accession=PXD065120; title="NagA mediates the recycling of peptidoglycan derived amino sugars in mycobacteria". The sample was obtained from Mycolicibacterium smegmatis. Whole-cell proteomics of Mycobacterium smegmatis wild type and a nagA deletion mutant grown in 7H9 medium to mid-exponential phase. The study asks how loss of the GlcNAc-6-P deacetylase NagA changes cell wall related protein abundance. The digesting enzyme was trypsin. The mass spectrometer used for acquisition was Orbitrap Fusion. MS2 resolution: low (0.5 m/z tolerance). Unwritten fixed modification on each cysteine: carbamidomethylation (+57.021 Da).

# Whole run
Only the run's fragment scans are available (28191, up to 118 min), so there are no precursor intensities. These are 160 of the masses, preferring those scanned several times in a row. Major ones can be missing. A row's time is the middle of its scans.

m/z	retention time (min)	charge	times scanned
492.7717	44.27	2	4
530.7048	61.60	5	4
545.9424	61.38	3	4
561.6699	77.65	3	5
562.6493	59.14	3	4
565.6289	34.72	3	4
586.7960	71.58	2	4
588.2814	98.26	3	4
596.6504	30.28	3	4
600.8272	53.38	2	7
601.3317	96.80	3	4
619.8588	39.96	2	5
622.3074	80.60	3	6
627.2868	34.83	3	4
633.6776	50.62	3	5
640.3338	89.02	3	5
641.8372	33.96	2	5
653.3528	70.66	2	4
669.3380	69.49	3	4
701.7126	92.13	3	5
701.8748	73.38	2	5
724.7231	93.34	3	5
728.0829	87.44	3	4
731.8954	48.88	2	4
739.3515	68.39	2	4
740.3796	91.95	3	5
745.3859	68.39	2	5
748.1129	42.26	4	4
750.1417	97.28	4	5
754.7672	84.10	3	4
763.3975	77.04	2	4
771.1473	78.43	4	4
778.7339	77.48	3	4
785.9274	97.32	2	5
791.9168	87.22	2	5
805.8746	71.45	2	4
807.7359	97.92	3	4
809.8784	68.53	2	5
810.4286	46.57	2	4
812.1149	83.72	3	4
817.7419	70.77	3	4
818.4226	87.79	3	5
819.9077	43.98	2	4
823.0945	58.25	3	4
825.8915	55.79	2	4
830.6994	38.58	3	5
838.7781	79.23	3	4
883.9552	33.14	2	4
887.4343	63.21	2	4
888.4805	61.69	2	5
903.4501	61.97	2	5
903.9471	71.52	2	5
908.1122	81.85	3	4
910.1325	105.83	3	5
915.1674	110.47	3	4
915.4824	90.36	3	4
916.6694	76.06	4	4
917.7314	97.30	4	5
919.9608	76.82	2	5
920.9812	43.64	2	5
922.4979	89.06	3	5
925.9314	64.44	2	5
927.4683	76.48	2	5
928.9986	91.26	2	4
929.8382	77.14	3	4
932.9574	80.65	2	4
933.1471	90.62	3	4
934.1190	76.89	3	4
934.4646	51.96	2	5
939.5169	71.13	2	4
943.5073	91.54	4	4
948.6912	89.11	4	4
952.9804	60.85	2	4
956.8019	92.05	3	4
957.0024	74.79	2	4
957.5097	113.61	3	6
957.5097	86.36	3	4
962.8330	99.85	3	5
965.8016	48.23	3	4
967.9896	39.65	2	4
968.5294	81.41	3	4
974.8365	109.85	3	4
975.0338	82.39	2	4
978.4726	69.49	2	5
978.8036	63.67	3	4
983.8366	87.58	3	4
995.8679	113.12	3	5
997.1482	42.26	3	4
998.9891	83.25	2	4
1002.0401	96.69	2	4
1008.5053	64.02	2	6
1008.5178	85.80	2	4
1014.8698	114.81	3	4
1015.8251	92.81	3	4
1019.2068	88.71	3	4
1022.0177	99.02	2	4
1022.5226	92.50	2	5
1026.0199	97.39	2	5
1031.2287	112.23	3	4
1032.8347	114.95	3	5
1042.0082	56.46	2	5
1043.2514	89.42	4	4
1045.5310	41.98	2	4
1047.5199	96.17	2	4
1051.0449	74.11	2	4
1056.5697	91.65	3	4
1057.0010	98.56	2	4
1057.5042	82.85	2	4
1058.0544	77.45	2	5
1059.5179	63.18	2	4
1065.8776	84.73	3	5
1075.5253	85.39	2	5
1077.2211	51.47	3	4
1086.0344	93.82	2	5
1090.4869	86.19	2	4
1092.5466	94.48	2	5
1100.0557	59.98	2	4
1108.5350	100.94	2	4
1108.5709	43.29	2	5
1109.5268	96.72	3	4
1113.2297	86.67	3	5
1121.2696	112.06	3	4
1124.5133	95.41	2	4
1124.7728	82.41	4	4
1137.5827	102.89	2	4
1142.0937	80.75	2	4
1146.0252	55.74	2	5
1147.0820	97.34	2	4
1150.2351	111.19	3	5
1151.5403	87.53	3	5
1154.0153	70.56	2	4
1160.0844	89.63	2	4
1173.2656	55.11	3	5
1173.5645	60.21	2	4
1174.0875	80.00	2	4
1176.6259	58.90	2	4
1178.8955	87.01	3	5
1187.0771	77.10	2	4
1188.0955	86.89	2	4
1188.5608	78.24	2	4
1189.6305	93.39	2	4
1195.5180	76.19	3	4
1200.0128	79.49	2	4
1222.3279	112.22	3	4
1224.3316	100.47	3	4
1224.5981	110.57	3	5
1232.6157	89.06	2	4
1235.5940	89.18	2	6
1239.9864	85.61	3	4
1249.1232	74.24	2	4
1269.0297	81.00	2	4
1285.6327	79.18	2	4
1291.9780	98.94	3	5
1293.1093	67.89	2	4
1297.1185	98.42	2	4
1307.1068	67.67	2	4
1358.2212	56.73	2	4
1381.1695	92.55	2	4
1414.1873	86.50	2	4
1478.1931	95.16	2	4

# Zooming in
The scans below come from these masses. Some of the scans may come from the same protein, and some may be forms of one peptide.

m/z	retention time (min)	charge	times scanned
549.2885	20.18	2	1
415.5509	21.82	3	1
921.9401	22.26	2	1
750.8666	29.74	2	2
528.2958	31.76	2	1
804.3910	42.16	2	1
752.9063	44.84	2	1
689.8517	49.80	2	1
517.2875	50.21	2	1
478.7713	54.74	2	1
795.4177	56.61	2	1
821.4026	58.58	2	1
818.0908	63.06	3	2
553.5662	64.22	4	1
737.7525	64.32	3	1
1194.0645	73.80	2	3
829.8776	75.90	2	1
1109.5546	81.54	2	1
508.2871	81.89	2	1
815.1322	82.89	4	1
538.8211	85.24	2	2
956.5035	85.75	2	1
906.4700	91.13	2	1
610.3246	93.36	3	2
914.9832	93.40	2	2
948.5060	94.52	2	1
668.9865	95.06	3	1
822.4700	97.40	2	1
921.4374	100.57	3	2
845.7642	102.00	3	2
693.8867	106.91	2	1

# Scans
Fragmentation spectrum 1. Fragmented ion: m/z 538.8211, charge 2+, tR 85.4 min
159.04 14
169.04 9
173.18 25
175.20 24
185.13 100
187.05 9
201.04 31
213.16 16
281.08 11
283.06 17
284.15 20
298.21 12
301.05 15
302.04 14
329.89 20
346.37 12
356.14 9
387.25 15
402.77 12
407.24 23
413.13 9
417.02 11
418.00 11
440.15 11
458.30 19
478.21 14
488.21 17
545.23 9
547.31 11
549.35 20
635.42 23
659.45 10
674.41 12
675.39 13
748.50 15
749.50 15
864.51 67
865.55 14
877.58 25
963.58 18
What each peak is: 407.24 -> y3 +FLK; 478.21 -> y4 +A; 549.35 -> y5 +A; 749.50 -> y7 +SI; 864.51 -> y8 +D; 963.58 -> y9 +V; 213.16 -> b2 +IV; 185.13 -> a2; 387.25 -> a4; 865.55 -> y8 13C
Top hit: IVDSIAAFLK
Match probability: 99%
Alternative assignments: none in contention
Protein: Coenzyme A biosynthesis bifunctional protein CoaBC (coaBC, A0QWT2)

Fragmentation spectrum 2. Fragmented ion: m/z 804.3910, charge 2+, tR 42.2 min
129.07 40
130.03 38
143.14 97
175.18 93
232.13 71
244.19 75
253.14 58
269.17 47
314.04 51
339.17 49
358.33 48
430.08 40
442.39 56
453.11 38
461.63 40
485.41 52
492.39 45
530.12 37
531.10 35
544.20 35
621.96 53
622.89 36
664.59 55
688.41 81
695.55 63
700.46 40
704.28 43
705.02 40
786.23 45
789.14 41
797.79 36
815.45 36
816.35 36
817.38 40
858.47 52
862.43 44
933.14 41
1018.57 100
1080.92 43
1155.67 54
What each peak is: 175.18 -> y1 +R; 492.39 -> y4 +AVF; 688.41 -> y6 +PV; 858.47 -> y8 +GL; 430.08 -> y8^2; 1018.57 -> y9 +C; 1155.67 -> y10 +H; 453.11 -> b4
Top hit: EAHDHCGLPVAVFR
Match probability: 99%
Alternative assignments: none in contention
Protein: Linear gramicidin synthetase subunit D (mps2, Q3L891)

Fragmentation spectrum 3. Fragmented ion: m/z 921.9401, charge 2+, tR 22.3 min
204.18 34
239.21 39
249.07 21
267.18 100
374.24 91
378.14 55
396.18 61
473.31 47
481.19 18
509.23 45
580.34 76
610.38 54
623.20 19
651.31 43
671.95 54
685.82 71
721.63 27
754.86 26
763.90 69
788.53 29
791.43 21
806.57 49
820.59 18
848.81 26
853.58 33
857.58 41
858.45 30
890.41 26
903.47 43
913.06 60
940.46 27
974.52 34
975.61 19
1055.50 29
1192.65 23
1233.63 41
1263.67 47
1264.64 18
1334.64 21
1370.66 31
What each peak is: 204.18 -> y2 +GK; 374.24 -> y4 +GL; 473.31 -> y5 +V; 610.38 -> y6 +H; 940.46 -> y9 +QSD; 1055.50 -> y10 +D; 1192.65 -> y11 +H; 1263.67 -> y12 +A; 1334.64 -> y13 +A; 853.58 -> y16^2 +EEL; 267.18 -> b2 +HE; 396.18 -> b3 +E; 509.23 -> b4 +L; 580.34 -> b5 +A; 651.31 -> b6 +A; 788.53 -> b7 +H; 903.47 -> b8 +D; 1233.63 -> b11 +QSD; 1370.66 -> b12 +H; 685.82 -> b12^2; 763.90 -> b14^2 +VG; 820.59 -> b15^2 +L; 249.07 -> b2-18; 378.14 -> b3-18; 754.86 -> b14-18^2; 239.21 -> a2; 481.19 -> a4; 913.06 -> prec-18^2; 1264.64 -> y12 13C
Top hit: HEELAAHDQSDHVGLGK
Match probability: 99%
Alternative assignments: none in contention
Protein: Macrolide-transport ATP-binding protein abc transporter (MSMEG_3768, A0QYS4)

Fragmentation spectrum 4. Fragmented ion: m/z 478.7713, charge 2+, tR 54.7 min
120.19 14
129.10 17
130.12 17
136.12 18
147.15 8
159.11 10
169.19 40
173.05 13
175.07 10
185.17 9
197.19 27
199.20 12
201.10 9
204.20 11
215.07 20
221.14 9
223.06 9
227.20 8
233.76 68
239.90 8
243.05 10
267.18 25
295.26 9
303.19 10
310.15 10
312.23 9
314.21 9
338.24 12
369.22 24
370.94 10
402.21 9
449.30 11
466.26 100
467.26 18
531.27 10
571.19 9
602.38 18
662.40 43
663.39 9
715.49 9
What each peak is: 175.07 -> y1 +R; 369.22 -> y3 +PP; 466.26 -> y4 +P; 233.76 -> y4^2; 662.40 -> y6 +PV; 295.26 -> b2 +FF; 267.18 -> a2; 467.26 -> y4 13C; 663.39 -> y6 13C
Top hit: FFPVPPPR
Match probability: 98%
Alternative assignments: none in contention
Protein: Endoribonuclease L-PSP family protein (MSMEG_6875, A0R7D9)

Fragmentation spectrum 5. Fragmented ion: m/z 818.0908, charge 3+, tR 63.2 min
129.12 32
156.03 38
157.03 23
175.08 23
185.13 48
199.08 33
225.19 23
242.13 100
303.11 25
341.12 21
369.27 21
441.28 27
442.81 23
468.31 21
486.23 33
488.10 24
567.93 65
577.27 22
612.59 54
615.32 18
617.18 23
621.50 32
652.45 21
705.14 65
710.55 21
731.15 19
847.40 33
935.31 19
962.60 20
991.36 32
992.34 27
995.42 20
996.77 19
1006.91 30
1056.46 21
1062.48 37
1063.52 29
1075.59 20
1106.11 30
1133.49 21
What each peak is: 175.08 -> y1 +R; 303.11 -> y2 +Q; 847.40 -> y6; 1006.91 -> y18^2; 1056.46 -> y19^2 +V; 1106.11 -> y20^2 +V; 242.13 -> b2 +LQ; 341.12 -> b3 +V; 962.60 -> y17-18^2 or y7
Top hit: LQVVAGDKGQPNLGLDEQTWQR
Match probability: 90%
Alternative assignments: none in contention
Protein: Linear gramicidin synthetase subunit D (mps2, Q3L891)

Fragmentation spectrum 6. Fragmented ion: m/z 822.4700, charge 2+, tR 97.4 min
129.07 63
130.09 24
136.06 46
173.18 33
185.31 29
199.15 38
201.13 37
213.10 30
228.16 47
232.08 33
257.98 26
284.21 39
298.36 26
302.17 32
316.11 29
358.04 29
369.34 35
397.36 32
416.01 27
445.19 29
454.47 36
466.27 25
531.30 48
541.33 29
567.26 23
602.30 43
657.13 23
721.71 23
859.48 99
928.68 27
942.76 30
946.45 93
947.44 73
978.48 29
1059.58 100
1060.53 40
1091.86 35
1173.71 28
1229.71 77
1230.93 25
What each peak is: 232.08 -> y2 +GR; 531.30 -> y5 +PTT; 602.30 -> y6 +A; 859.48 -> y9 +GTV; 946.45 -> y10 +S; 1059.58 -> y11 +I; 1229.71 -> y13 +GL; 302.17 -> b3 +STL; 316.11 -> y3-17; 284.21 -> b3-18; 567.26 -> b6-18; 1060.53 -> y11 13C
Top hit: STLLGLISGTVAPTTGR
Match probability: 98%
Alternative assignments: none in contention
Protein: Macrolide-transport ATP-binding protein abc transporter (MSMEG_3768, A0QYS4)

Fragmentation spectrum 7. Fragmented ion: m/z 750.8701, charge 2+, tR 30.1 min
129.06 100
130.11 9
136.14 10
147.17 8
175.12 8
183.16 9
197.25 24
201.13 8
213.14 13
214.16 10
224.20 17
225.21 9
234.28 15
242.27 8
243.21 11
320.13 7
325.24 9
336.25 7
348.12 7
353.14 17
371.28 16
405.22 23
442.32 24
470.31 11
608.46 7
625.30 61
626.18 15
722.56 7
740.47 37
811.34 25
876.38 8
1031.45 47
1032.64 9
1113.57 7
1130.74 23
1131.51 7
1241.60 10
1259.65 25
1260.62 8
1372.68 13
What each peak is: 147.17 -> y1 +K; 234.28 -> y2 +S; 348.12 -> y3 +N; 405.22 -> y4 +G; 625.30 -> y6 +GY; 740.47 -> y7 +N[Deamidated]; 811.34 -> y8 +A; 1031.45 -> y10 +GY; 1130.74 -> y11 +V; 1259.65 -> y12 +E; 1372.68 -> y13 +I; 242.27 -> b2 +KI; 371.28 -> b3 +E; 470.31 -> b4 +V; 876.38 -> b8; 129.06 -> y1-18; 608.46 -> y6-17; 1113.57 -> y11-17; 1241.60 -> y12-18; 224.20 -> b2-18; 353.14 -> b3-18; 442.32 -> a4; 136.14 -> Y immonium; 626.18 -> y6 13C; 1032.64 -> y10 13C; 1260.62 -> y12 13C
Top hit: KIEVGYAN[Deamidated]GYGNSK
Match probability: 98%
Alternative assignments: none in contention
Protein: Linear gramicidin synthetase subunit D (mps2, Q3L891)

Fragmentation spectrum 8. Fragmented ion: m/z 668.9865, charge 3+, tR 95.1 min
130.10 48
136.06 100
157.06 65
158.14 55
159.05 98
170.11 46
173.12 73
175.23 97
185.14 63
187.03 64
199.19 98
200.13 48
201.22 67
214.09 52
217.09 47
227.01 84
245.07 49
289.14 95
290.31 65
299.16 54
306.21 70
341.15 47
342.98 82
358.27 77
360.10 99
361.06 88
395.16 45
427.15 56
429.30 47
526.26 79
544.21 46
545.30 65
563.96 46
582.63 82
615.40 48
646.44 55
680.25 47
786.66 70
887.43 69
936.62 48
What each peak is: 175.23 -> y1 +R; 427.15 -> y3 +HD; 526.26 -> y4 +V; 306.21 -> a2; 159.05 -> W immonium
Top hit: WFLDEVATTTWEVHDR
Match probability: 90%
Alternative assignments: none in contention
Protein: Macrolide-transport ATP-binding protein abc transporter (MSMEG_3768, A0QYS4)

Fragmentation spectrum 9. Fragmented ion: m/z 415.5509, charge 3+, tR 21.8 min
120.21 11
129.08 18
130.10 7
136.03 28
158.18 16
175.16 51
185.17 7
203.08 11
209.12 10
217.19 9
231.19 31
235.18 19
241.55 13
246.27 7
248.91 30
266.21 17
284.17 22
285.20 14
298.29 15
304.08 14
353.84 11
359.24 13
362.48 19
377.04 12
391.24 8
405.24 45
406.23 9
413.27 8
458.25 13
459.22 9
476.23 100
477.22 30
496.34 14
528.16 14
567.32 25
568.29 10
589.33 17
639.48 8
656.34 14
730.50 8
What each peak is: 175.16 -> y1 +R; 304.08 -> y2 +E; 405.24 -> y3 +T; 203.08 -> y3^2; 476.23 -> y4 +A; 589.33 -> y5 +L; 266.21 -> b2 +KH; 413.27 -> b3 +F; 656.34 -> b5 +NE; 458.25 -> y4-18; 120.21 -> F immonium; 406.23 -> y3 13C; 477.22 -> y4 13C
Top hit: KHFNELATER
Match probability: 99%
Alternative assignments: none in contention
Protein: Linear gramicidin synthetase subunit D (mps2, Q3L891)

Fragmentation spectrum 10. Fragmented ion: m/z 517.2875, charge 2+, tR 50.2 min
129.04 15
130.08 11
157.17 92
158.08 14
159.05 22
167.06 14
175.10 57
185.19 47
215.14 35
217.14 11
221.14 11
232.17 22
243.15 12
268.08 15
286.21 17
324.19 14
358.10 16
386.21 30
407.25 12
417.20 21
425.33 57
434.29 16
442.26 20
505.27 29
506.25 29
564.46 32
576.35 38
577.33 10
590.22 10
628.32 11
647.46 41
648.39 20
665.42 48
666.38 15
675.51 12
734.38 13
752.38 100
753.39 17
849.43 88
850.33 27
What each peak is: 175.10 -> y1 +R; 417.20 -> y3 +IE; 564.46 -> y4 +F; 665.42 -> y5 +T; 752.38 -> y6 +S; 849.43 -> y7 +P; 425.33 -> y7^2; 185.19 -> b2 +AL; 286.21 -> y2-18; 734.38 -> y6-18; 167.06 -> b2-18; 157.17 -> a2; 442.26 -> a5; 666.38 -> y5 13C; 753.39 -> y6 13C; 850.33 -> y7 13C
Top hit: ALPSTFIER
Match probability: 99%
Alternative assignments: none in contention
Protein: Endoribonuclease L-PSP family protein (MSMEG_6875, A0R7D9)

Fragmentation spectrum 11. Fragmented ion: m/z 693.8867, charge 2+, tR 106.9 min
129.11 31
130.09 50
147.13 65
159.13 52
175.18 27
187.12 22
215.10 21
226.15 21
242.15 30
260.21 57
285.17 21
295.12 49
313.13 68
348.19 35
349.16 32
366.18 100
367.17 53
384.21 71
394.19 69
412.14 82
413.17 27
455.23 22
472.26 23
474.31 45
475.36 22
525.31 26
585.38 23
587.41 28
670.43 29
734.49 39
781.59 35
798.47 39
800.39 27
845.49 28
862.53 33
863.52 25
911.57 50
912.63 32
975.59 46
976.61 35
What each peak is: 147.13 -> y1 +K; 260.21 -> y2 +L; 474.31 -> y4 +TL; 587.41 -> y5 +L; 734.49 -> y6 +M[Oxidation]; 862.53 -> y7 +Q; 975.59 -> y8 +L; 226.15 -> b2 +[Gln->pyro-Glu]-QN; 313.13 -> b3 +S; 412.14 -> b4 +V; 525.31 -> b5 +L; 800.39 -> b7 +QM[Oxidation]; 129.11 -> y1-18; 242.15 -> y2-18; 845.49 -> y7-17; 295.12 -> b3-18; 394.19 -> b4-18; 285.17 -> a3; 384.21 -> a4; 413.17 -> b4 13C; 976.61 -> y8 13C
Top hit: [Gln->pyro-Glu]-QNSVLQM[Oxidation]LTLLK
Match probability: 99%
Alternative assignments: none in contention
Protein: Linear gramicidin synthetase subunit D (mps2, Q3L891)

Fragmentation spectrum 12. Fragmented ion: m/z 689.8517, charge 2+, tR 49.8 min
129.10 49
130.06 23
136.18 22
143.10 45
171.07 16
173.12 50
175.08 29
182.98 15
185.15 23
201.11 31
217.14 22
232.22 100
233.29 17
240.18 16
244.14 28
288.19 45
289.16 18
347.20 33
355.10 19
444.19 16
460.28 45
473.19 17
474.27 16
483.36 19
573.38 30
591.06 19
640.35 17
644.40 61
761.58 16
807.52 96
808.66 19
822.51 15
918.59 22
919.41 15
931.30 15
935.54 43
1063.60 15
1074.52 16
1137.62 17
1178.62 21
What each peak is: 175.08 -> y1 +R; 232.22 -> y2 +G; 347.20 -> y3 +D; 460.28 -> y4 +L; 573.38 -> y5 +I; 644.40 -> y6 +A; 807.52 -> y7 +Y; 935.54 -> y8 +Q; 1063.60 -> y9 +Q; 1178.62 -> y10 +D; 640.35 -> y11^2 +T; 201.11 -> b2 +VT; 444.19 -> b4 +DQ; 918.59 -> y8-17; 173.12 -> a2; 288.19 -> a3; 136.18 -> Y immonium; 808.66 -> y7 13C
Top hit: VTDQQYAILDGR
Match probability: 99%
Alternative assignments: none in contention
Protein: Macrolide-transport ATP-binding protein abc transporter (MSMEG_3768, A0QYS4)

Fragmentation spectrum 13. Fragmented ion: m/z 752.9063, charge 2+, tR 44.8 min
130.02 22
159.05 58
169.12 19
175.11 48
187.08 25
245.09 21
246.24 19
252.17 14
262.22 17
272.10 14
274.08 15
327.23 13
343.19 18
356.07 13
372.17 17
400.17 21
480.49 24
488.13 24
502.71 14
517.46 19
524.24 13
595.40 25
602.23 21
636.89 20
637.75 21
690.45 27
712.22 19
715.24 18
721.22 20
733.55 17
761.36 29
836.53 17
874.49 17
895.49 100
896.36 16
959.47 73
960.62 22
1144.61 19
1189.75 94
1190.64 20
What each peak is: 175.11 -> y1 +R; 836.53 -> y7; 1189.75 -> y12; 595.40 -> y12^2; 169.12 -> b2 +AP; 1190.64 -> y12 13C
Top hit: APM[Oxidation]PGGAAAVLLQHR
Match probability: 90%
Alternative assignments: none in contention
Protein: Mutator protein MutT3 (MutT/nudix family) (mutT3, I7FED3)

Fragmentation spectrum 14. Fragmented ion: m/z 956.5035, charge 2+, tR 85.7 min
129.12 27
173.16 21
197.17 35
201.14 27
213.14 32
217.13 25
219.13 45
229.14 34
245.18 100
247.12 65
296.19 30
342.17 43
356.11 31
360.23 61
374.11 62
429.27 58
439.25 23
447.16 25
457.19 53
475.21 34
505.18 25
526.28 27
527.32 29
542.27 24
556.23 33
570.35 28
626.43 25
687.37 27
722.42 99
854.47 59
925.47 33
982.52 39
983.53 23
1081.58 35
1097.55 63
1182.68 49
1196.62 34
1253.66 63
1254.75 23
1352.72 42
What each peak is: 854.47 -> y7; 925.47 -> y8 +A; 1081.58 -> y10 +GV; 1182.68 -> y11 +T; 1253.66 -> y12 +A; 1352.72 -> y13 +V; 247.12 -> b2 +M[Oxidation]V; 360.23 -> b3 +L; 447.16 -> b4 +S; 229.14 -> b2-18; 342.17 -> b3-18; 429.27 -> b4-18; 542.27 -> b5-18; 219.13 -> a2; 1254.75 -> y12 13C
Top hit: M[Oxidation]VLSIVATGVAPGSFYQR
Match probability: 99%
Alternative assignments: none in contention
Protein: Linear gramicidin synthetase subunit D (mps2, Q3L891)

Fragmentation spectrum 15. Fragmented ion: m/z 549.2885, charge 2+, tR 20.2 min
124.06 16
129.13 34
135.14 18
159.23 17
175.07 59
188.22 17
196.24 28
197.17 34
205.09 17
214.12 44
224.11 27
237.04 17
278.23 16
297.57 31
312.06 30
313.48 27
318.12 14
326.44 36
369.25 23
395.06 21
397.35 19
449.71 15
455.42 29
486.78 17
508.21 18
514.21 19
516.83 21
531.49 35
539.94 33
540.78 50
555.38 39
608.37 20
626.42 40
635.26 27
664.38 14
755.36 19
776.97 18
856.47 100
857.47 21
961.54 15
What each peak is: 175.07 -> y1 +R; 555.38 -> y5; 278.23 -> y5^2; 626.42 -> y6 +A; 755.36 -> y7 +E; 856.47 -> y8 +T; 608.37 -> y6-18; 224.11 -> b2-18; 455.42 -> b4-17; 214.12 -> a2; 369.25 -> b7^2 or y7-18^2; 539.94 -> prec-18^2; 857.47 -> y8 13C
Top hit: QLTEAGHSVR
Match probability: 99%
Alternative assignments: none in contention
Protein: Coenzyme A biosynthesis bifunctional protein CoaBC (coaBC, A0QWT2)

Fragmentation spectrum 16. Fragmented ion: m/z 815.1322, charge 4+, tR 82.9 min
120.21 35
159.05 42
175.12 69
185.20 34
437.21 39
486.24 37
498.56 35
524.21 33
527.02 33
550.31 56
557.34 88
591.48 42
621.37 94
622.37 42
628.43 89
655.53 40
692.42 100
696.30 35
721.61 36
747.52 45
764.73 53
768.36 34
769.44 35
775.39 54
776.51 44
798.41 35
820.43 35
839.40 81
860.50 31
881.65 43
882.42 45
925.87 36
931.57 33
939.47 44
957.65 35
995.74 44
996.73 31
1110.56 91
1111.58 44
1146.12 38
What each peak is: 175.12 -> y1 +R; 437.21 -> y3 +M[Oxidation]D; 550.31 -> y4 +L; 621.37 -> y5 +A; 692.42 -> y6 +A; 839.40 -> y7 +F; 957.65 -> y16^2; 768.36 -> b6; 498.56 -> b8^2 +LN; 1110.56 -> b9 +D; 939.47 -> b15^2; 1146.12 -> b19^2; 764.73 -> b19^3; 120.21 -> F immonium; 159.05 -> W immonium; 622.37 -> y5 13C; 1111.58 -> b9 13C
Top hit: IDWHTDLNDPHVRDYINGEQFAALM[Oxidation]DR
Match probability: 99%
Alternative assignments: none in contention
Protein: Sulfurtransferase (MSMEG_1809, A0QTE3)

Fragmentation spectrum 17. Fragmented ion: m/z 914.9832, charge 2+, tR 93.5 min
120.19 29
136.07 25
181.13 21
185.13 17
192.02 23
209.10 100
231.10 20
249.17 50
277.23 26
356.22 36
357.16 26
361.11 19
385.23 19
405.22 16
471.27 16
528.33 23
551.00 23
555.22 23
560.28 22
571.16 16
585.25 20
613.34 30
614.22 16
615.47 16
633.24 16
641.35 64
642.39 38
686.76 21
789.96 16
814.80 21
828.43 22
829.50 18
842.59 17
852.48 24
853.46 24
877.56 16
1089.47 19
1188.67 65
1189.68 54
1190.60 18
What each peak is: 560.28 -> y5; 877.56 -> y8 +FVA; 1188.67 -> y11 +PVD; 209.10 -> b2 +AH; 356.22 -> b3 +F; 471.27 -> b4 +D; 528.33 -> b5 +G; 641.35 -> b6 +L; 231.10 -> y2-17; 181.13 -> a2; 613.34 -> a6 or y6-18; 120.19 -> F immonium; 1189.68 -> y11 13C
Top hit: AHFDGLPVDFVAQAITK
Match probability: 99%
Alternative assignments: none in contention
Protein: Linear gramicidin synthetase subunit D (mps2, Q3L891)

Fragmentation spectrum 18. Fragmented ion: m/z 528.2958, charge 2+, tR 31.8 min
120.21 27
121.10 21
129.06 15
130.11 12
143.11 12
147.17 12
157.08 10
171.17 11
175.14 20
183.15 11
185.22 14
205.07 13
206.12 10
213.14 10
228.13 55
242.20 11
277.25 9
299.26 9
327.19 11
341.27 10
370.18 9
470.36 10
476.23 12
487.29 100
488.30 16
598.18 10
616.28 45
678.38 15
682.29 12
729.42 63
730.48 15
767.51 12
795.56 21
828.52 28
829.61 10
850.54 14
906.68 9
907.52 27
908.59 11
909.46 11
What each peak is: 175.14 -> y1 +R; 487.29 -> y5; 616.28 -> y6 +E; 729.42 -> y7 +L; 828.52 -> y8 +V; 129.06 -> b2 +GA; 228.13 -> b3 +V; 327.19 -> b4 +V; 157.08 -> y1-18; 299.26 -> a4; 488.30 -> y5 13C; 730.48 -> y7 13C; 829.61 -> y8 13C
Top hit: GAVVLEPASGR
Match probability: 99%
Alternative assignments: none in contention
Protein: Coenzyme A biosynthesis bifunctional protein CoaBC (coaBC, A0QWT2)

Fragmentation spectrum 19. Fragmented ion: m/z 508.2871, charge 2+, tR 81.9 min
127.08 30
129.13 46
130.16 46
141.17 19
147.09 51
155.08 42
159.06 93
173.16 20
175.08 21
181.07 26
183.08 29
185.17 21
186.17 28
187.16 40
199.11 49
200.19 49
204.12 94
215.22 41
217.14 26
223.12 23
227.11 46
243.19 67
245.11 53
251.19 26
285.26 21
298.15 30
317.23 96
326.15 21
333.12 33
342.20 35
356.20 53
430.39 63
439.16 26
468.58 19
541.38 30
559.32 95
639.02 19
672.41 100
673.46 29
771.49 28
What each peak is: 147.09 -> y1 +K; 204.12 -> y2 +G; 317.23 -> y3 +L; 430.39 -> y4 +I; 559.32 -> y5 +E; 672.41 -> y6 +L; 771.49 -> y7 +V; 245.11 -> b2 +ED; 129.13 -> y1-18; 186.17 -> y2-18; 227.11 -> b2-18; 326.15 -> b3-18; 439.16 -> b4-18; 217.14 -> a2; 673.46 -> y6 13C
Top hit: EDVLEILGK
Match probability: 99%
Alternative assignments: none in contention
Protein: Sulfurtransferase (MSMEG_1809, A0QTE3)

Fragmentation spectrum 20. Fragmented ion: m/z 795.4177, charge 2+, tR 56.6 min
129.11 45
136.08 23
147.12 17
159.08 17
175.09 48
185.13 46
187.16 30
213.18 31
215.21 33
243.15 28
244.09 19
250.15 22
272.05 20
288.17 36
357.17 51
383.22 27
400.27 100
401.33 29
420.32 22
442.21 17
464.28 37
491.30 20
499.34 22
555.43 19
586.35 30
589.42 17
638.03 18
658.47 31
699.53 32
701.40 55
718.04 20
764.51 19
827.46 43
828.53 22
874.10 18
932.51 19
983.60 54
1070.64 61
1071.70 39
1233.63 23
What each peak is: 175.09 -> y1 +R; 400.27 -> y3 +PQ; 499.34 -> y4 +V; 586.35 -> y5 +S; 699.53 -> y6 +L; 827.46 -> y7 +Q; 983.60 -> y9 +GV; 1070.64 -> y10 +S; 1233.63 -> y11 +Y; 243.15 -> b2 +IE; 357.17 -> b3 +N; 383.22 -> y3-17; 589.42 -> b5-18; 215.21 -> a2; 136.08 -> Y immonium; 401.33 -> y3 13C; 828.53 -> y7 13C; 1071.70 -> y10 13C
Top hit: IENYSGVQLSVPQR
Match probability: 99%
Alternative assignments: none in contention
Protein: Bifunctional enzyme riboflavin biosynthesis protein ribD: diaminohydroxyphosphoribosylaminopyrimidine deaminase + 5-amino-6-(5-phosphoribosylamino)uracil reductase (MSMEI_2718, I7G7F4)

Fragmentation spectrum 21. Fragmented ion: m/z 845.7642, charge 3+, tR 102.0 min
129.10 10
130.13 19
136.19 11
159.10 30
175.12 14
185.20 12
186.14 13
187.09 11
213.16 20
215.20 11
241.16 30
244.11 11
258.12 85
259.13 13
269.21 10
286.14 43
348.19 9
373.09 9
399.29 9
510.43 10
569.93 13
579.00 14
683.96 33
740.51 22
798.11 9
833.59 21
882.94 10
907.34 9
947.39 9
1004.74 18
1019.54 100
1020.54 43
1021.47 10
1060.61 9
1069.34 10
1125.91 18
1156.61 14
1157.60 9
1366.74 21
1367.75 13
What each peak is: 175.12 -> y1 +R; 1019.54 -> y9; 1156.61 -> y10 +H; 579.00 -> y10^2; 1366.74 -> y12 +PL; 683.96 -> y12^2; 740.51 -> y13^2 +L; 798.11 -> y14^2 +D; 833.59 -> y15^2 +A; 882.94 -> y16^2 +V; 947.39 -> y17^2 +Q; 1004.74 -> y18^2 +D; 1069.34 -> y19^2 +E; 1125.91 -> y20^2 +L; 286.14 -> b2 +WV; 399.29 -> b3 +L; 258.12 -> a2; 510.43 -> y9^2 or b4-18; 159.10 -> W immonium; 1020.54 -> y9 13C; 1157.60 -> y10 13C; 1367.75 -> y12 13C
Top hit: WVLEDQVADLPLHPGFAASWQR
Match probability: 99%
Alternative assignments: none in contention
Protein: Mutator protein MutT3 (MutT/nudix family) (mutT3, I7FED3)

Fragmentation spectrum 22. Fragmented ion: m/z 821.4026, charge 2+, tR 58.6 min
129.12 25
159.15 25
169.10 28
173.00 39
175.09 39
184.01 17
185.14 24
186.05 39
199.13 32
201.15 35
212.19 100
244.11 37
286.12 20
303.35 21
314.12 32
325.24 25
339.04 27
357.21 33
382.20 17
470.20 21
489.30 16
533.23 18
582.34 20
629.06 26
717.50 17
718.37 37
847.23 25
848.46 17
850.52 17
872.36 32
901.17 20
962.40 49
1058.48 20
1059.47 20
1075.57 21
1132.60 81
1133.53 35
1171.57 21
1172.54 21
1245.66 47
What each peak is: 175.09 -> y1 +R; 303.35 -> y2 +Q; 489.30 -> y3 +W; 718.37 -> y5 +QT; 962.40 -> y7 +DE; 1075.57 -> y8 +L; 1132.60 -> y9 +G; 1245.66 -> y10 +L; 186.05 -> b2 +GQ; 286.12 -> y2-17; 1058.48 -> y8-17; 169.10 -> b2-17; 159.15 -> W immonium; 1133.53 -> y9 13C
Top hit: GQPNLGLDEQTWQR
Match probability: 99%
Alternative assignments: none in contention
Protein: Linear gramicidin synthetase subunit D (mps2, Q3L891)

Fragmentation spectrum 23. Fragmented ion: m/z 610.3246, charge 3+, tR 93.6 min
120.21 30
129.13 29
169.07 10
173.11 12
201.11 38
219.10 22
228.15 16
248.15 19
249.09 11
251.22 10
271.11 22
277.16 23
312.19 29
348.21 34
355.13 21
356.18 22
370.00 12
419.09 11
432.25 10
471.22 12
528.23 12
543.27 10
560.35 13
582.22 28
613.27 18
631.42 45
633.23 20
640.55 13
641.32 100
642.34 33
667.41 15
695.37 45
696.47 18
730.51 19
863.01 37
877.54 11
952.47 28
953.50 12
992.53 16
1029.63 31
Same neutral mass as scan 17, at another charge and at about the same time. Shared peaks include that scan's b3, b4, b5, b6, y5 and y8.
What each peak is: 248.15 -> y2 +TK; 432.25 -> y4 +AI; 560.35 -> y5 +Q; 631.42 -> y6 +A; 730.51 -> y7 +V; 877.54 -> y8 +F; 992.53 -> y9 +D; 356.18 -> b3 +AHF; 471.22 -> b4 +D; 528.23 -> b5 +G; 641.32 -> b6 +L; 370.00 -> b7^2 +P; 419.09 -> b8^2 +V; 952.47 -> b9 +D; 129.13 -> y1-18; 543.27 -> y5-17; 120.21 -> F immonium; 642.34 -> b6 13C; 953.50 -> b9 13C
Top hit: AHFDGLPVDFVAQAITK
Match probability: 99%
Alternative assignments: none in contention
Protein: Linear gramicidin synthetase subunit D (mps2, Q3L891)

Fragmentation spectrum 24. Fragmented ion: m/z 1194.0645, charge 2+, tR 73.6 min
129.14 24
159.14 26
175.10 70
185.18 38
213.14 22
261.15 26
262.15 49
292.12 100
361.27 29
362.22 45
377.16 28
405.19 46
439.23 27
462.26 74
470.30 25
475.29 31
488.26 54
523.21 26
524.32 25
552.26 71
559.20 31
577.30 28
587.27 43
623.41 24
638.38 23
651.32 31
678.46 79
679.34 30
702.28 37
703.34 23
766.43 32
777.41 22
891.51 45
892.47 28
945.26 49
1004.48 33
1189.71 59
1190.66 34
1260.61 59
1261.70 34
What each peak is: 175.10 -> y1 +R; 262.15 -> y2 +S; 361.27 -> y3 +V; 462.26 -> y4 +T; 577.30 -> y5 +D; 678.46 -> y6 +T; 777.41 -> y7 +V; 891.51 -> y8 +N; 1004.48 -> y9 +L; 1189.71 -> y11 +GQ; 1260.61 -> y12 +A; 292.12 -> b3 +SGM[Oxidation]; 405.19 -> b4 +I; 552.26 -> b5 +M[Oxidation]; 651.32 -> b6 +V; 766.43 -> b7 +D; 377.16 -> a4; 623.41 -> a6; 679.34 -> y6 13C; 892.47 -> y8 13C; 1190.66 -> y11 13C; 1261.70 -> y12 13C
Top hit: SGM[Oxidation]IM[Oxidation]VDPTYAGQLNVTDTVSR
Match probability: 99%
Alternative assignments: none in contention
Protein: Linear gramicidin synthetase subunit D (mps2, Q3L891)

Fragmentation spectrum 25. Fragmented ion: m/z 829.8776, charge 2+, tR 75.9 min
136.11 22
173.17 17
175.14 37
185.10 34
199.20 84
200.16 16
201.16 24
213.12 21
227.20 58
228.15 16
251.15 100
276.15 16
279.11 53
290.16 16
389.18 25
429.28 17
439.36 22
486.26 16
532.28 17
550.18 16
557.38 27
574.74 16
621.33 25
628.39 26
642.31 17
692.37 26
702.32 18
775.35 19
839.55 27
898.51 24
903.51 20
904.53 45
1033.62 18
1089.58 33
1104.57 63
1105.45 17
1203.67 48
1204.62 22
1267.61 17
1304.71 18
Compared with scan 16, the neutral mass is about 1598.76 Da lighter. Recurring here: that scan's y1, y4, y5 and y7.
What each peak is: 175.14 -> y1 +R; 290.16 -> y2 +D; 550.18 -> y4 +LM[Oxidation]; 621.33 -> y5 +A; 839.55 -> y7 +FA; 1267.61 -> y11; 279.11 -> b2 +DY; 532.28 -> y4-18; 251.15 -> a2; 692.37 -> y6 or b6; 136.11 -> Y immonium
Top hit: DYINGEQFAALM[Oxidation]DR
Match probability: 99%
Alternative assignments: none in contention
Protein: Sulfurtransferase (MSMEG_1809, A0QTE3)

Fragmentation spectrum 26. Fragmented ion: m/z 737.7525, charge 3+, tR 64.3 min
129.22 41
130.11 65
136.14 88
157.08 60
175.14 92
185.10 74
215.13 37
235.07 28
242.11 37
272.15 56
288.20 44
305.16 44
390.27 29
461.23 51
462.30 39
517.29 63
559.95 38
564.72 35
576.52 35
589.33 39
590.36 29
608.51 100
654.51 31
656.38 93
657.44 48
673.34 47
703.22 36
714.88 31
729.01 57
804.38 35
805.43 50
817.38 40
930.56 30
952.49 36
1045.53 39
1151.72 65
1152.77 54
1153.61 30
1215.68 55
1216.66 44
What each peak is: 175.14 -> y1 +R; 272.15 -> y2 +P; 559.95 -> y10^2; 1215.68 -> y11 +P; 608.51 -> y11^2; 185.10 -> b2 +AL; 157.08 -> a2 or y1-18; 1216.66 -> y11 13C
Top hit: ALVSTGIAVAIPHGM[Oxidation]VGLVHPR
Match probability: 90%
Alternative assignments: none in contention
Protein: Deoxyuridine 5'-triphosphate nucleotidohydrolase (dut, A0QW08)

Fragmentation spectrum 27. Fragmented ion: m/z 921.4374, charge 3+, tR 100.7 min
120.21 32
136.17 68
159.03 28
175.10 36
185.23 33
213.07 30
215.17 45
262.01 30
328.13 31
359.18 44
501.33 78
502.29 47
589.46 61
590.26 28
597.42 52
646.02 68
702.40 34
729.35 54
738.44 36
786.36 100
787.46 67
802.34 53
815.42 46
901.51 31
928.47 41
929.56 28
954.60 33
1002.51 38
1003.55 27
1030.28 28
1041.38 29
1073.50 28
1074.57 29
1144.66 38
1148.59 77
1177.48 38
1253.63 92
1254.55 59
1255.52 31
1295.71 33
What each peak is: 175.10 -> y1 +R; 597.42 -> y4 +VYC; 1041.38 -> y8; 1253.63 -> y10 +PD; 815.42 -> b7; 928.47 -> b8 +L; 1148.59 -> b10 +YG; 1295.71 -> b11 +F; 1030.28 -> y17-18^2; 1073.50 -> b9-18; 1074.57 -> b9-17 or b19-18^2; 120.21 -> F immonium; 136.17 -> Y immonium; 929.56 -> b8 13C; 1254.55 -> y10 13C
Top hit: SRAELEELYGFLTPDDETVVYCR
Match probability: 90%
Alternative assignments: none in contention
Protein: Sulfurtransferase (MSMEG_1809, A0QTE3)

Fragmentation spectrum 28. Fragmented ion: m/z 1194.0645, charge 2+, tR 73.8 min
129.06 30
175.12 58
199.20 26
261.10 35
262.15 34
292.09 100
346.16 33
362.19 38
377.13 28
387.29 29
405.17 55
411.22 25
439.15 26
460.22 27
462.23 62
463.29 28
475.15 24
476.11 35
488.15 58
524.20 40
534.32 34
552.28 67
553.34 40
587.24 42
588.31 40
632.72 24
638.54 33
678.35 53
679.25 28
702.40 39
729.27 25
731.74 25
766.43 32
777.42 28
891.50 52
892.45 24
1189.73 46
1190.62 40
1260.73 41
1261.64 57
Same precursor as scan 24 and at about the same time. Shared peaks include scan 24's b7, y1, y4, y6, y7, y8, y11 and y12.
What each peak is: 175.12 -> y1 +R; 462.23 -> y4 +TVS; 678.35 -> y6 +TD; 777.42 -> y7 +V; 891.50 -> y8 +N; 1189.73 -> y11 +GQL; 1260.73 -> y12 +A; 292.09 -> b3 +SGM[Oxidation]; 405.17 -> b4 +I; 552.28 -> b5 +M[Oxidation]; 766.43 -> b7 +VD; 387.29 -> b4-18; 377.13 -> a4; 524.20 -> a5; 679.25 -> y6 13C; 892.45 -> y8 13C; 1190.62 -> y11 13C
Top hit: SGM[Oxidation]IM[Oxidation]VDPTYAGQLNVTDTVSR
Match probability: 99%
Alternative assignments: none in contention
Protein: Linear gramicidin synthetase subunit D (mps2, Q3L891)

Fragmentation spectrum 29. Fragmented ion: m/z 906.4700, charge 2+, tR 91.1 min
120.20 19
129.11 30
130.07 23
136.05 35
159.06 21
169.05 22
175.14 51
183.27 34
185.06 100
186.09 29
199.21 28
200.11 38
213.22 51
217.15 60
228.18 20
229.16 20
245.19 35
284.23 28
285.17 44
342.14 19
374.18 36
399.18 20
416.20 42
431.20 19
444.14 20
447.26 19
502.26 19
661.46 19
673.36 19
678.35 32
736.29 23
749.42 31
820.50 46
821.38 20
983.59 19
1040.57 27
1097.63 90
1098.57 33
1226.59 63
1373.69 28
What each peak is: 175.14 -> y1 +R; 416.20 -> y3 +LQ; 678.35 -> y5 +YV; 749.42 -> y6 +A; 820.50 -> y7 +A; 983.59 -> y8 +Y; 1040.57 -> y9 +G; 1097.63 -> y10 +G; 1226.59 -> y11 +E; 1373.69 -> y12 +F; 736.29 -> y13^2 +P; 213.22 -> b2 +IV; 342.14 -> b3 +E; 285.17 -> y2-18; 399.18 -> y3-17; 661.46 -> y5-17; 185.06 -> a2; 120.20 -> F immonium; 136.05 -> Y immonium; 821.38 -> y7 13C; 1098.57 -> y10 13C
Top hit: IVEPFEGGYAAYVLQR
Match probability: 99%
Alternative assignments: none in contention
Protein: Macrolide-transport ATP-binding protein abc transporter (MSMEG_3768, A0QYS4)

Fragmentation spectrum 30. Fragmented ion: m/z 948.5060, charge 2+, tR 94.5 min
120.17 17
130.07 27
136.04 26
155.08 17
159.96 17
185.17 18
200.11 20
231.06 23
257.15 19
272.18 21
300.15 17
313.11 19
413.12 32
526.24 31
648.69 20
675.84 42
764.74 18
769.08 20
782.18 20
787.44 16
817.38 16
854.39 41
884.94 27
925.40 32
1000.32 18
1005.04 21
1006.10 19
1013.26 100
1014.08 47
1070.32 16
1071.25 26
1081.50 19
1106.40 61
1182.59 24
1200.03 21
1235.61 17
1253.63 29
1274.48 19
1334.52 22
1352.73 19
Relative to scan 14, the neutral mass is about 16.00 Da lighter. The peaks in common include that scan's y7, y8, y10, y11, y12 and y13. Moved by the same mass: that scan's b2 to 231.06.
What each peak is: 854.39 -> y7; 925.40 -> y8 +A; 1081.50 -> y10 +GV; 1182.59 -> y11 +T; 1253.63 -> y12 +A; 1352.73 -> y13 +V; 231.06 -> b2 +MV; 1235.61 -> y12-18; 413.12 -> b4-18; 526.24 -> b5-18; 787.44 -> a8; 120.17 -> F immonium; 136.04 -> Y immonium
Top hit: MVLSIVATGVAPGSFYQR
Match probability: 90%
Alternative assignments: none in contention
Protein: Linear gramicidin synthetase subunit D (mps2, Q3L891)

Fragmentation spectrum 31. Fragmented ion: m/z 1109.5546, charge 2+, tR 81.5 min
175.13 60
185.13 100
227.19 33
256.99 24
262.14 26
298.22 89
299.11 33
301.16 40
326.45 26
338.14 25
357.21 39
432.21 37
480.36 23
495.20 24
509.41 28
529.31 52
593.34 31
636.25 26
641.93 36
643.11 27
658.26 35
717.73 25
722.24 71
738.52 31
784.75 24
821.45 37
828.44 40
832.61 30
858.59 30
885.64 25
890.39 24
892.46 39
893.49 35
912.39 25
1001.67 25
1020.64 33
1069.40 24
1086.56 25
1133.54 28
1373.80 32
What each peak is: 175.13 -> y1 +R; 593.34 -> y5; 722.24 -> y6 +E; 821.45 -> y7 +V; 892.46 -> y8 +A; 1020.64 -> y9 +Q; 1133.54 -> y10 +L; 185.13 -> b2 +LA; 298.22 -> b3 +I; 636.25 -> b6-18
Top hit: LAILDQQSSELQAVEGDM[Oxidation]VR
Match probability: 90%
Alternative assignments: none in contention
Protein: Macrolide-transport ATP-binding protein abc transporter (MSMEG_3768, A0QYS4)

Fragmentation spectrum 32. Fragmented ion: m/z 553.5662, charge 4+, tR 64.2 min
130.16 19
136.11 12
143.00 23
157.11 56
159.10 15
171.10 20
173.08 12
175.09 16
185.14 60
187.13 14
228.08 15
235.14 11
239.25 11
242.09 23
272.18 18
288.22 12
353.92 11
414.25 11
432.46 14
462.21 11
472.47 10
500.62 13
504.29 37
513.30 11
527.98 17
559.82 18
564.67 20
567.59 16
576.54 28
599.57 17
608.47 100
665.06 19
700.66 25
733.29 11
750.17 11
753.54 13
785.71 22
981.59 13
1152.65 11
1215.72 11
The same neutral mass as scan 26, in a different charge state and at about the same time. Recurring here: scan 26's b2, y1, y2, y10^2, y11 and y11^2.
What each peak is: 175.09 -> y1 +R; 272.18 -> y2 +P; 981.59 -> y9; 559.82 -> y10^2 +H; 1215.72 -> y11 +P; 608.47 -> y11^2; 665.06 -> y12^2 +I; 700.66 -> y13^2 +A; 750.17 -> y14^2 +V; 500.62 -> y14^3; 785.71 -> y15^2 +A; 185.14 -> b2 +AL; 472.47 -> b5 +VST; 157.11 -> a2 or y1-18
Top hit: ALVSTGIAVAIPHGM[Oxidation]VGLVHPR
Match probability: 99%
Alternative assignments: none in contention
Protein: Deoxyuridine 5'-triphosphate nucleotidohydrolase (dut, A0QW08)

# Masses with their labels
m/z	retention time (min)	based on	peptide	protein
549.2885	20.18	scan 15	QLTEAGHSVR	coaBC
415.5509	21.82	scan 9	KHFNELATER	mps2
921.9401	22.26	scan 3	HEELAAHDQSDHVGLGK	Macrolide-transport ATP-binding protein abc transporter (A0QYS4)
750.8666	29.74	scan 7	KIEVGYAN[Deamidated]GYGNSK	mps2
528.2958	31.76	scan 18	GAVVLEPASGR	coaBC
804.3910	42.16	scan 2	EAHDHCGLPVAVFR	mps2
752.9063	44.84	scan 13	APM[Oxidation]PGGAAAVLLQHR	mutT3
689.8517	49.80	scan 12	VTDQQYAILDGR	Macrolide-transport ATP-binding protein abc transporter (A0QYS4)
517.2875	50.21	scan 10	ALPSTFIER	Endoribonuclease L-PSP family protein (A0R7D9)
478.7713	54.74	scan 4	FFPVPPPR	Endoribonuclease L-PSP family protein (A0R7D9)
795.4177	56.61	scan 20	IENYSGVQLSVPQR	Bifunctional enzyme riboflavin biosynthesis protein ribD: diaminohydroxyphosphoribosylaminopyrimidine deaminase + 5-amino-6-(5-phosphoribosylamino)uracil reductase (I7G7F4)
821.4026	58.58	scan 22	GQPNLGLDEQTWQR	mps2
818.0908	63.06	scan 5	LQVVAGDKGQPNLGLDEQTWQR	mps2
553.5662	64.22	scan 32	ALVSTGIAVAIPHGM[Oxidation]VGLVHPR	dut
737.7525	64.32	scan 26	ALVSTGIAVAIPHGM[Oxidation]VGLVHPR	dut
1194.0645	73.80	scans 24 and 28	SGM[Oxidation]IM[Oxidation]VDPTYAGQLNVTDTVSR	mps2
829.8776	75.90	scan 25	DYINGEQFAALM[Oxidation]DR	Sulfurtransferase (A0QTE3)
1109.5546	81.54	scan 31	LAILDQQSSELQAVEGDM[Oxidation]VR	Macrolide-transport ATP-binding protein abc transporter (A0QYS4)
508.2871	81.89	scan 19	EDVLEILGK	Sulfurtransferase (A0QTE3)
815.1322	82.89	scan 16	IDWHTDLNDPHVRDYINGEQFAALM[Oxidation]DR	Sulfurtransferase (A0QTE3)
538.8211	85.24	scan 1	IVDSIAAFLK	coaBC
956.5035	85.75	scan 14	M[Oxidation]VLSIVATGVAPGSFYQR	mps2
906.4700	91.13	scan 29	IVEPFEGGYAAYVLQR	Macrolide-transport ATP-binding protein abc transporter (A0QYS4)
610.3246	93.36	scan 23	AHFDGLPVDFVAQAITK	mps2
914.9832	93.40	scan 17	AHFDGLPVDFVAQAITK	mps2
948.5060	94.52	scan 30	MVLSIVATGVAPGSFYQR	mps2
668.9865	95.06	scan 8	WFLDEVATTTWEVHDR	Macrolide-transport ATP-binding protein abc transporter (A0QYS4)
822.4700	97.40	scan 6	STLLGLISGTVAPTTGR	Macrolide-transport ATP-binding protein abc transporter (A0QYS4)
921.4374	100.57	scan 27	SRAELEELYGFLTPDDETVVYCR	Sulfurtransferase (A0QTE3)
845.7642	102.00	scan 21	WVLEDQVADLPLHPGFAASWQR	mutT3
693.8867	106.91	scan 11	[Gln->pyro-Glu]-QNSVLQM[Oxidation]LTLLK	mps2

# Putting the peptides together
- Scans 1, 15 and 18: 3 peptides of Coenzyme A biosynthesis bifunctional protein CoaBC (coaBC, A0QWT2). These scans cover residues 26-35, 142-152 and 401-410 of its 414 residues.
- Scans 2, 5, 7, 9, 11, 14, 17, 22, 23, 24, 28 and 30: 9 peptides of Linear gramicidin synthetase subunit D (mps2, Q3L891). These scans cover residues 2209-2240, 2318-2331, 2340-2393, 2402-2418 and 2490-2501 of its 2559 residues.
- Scans 3, 6, 8, 12, 29 and 31: 6 peptides of Macrolide-transport ATP-binding protein abc transporter (MSMEG_3768, A0QYS4). These scans cover residues 184-215, 326-342, 351-370, 472-483 and 547-563 of its 590 residues.
- Scans 4 and 10: 2 peptides of Endoribonuclease L-PSP family protein (MSMEG_6875, A0R7D9). These scans cover residues 105-112 and 344-352 of its 376 residues.
- Scans 13 and 21: 2 peptides of Mutator protein MutT3 (MutT/nudix family) (mutT3, I7FED3). These scans cover residues 30-44 and 131-152 of its 167 residues.
- Scans 16, 19, 25 and 27: 4 peptides of Sulfurtransferase (MSMEG_1809, A0QTE3). These scans cover residues 58-84, 163-171 and 224-246 of its 295 residues.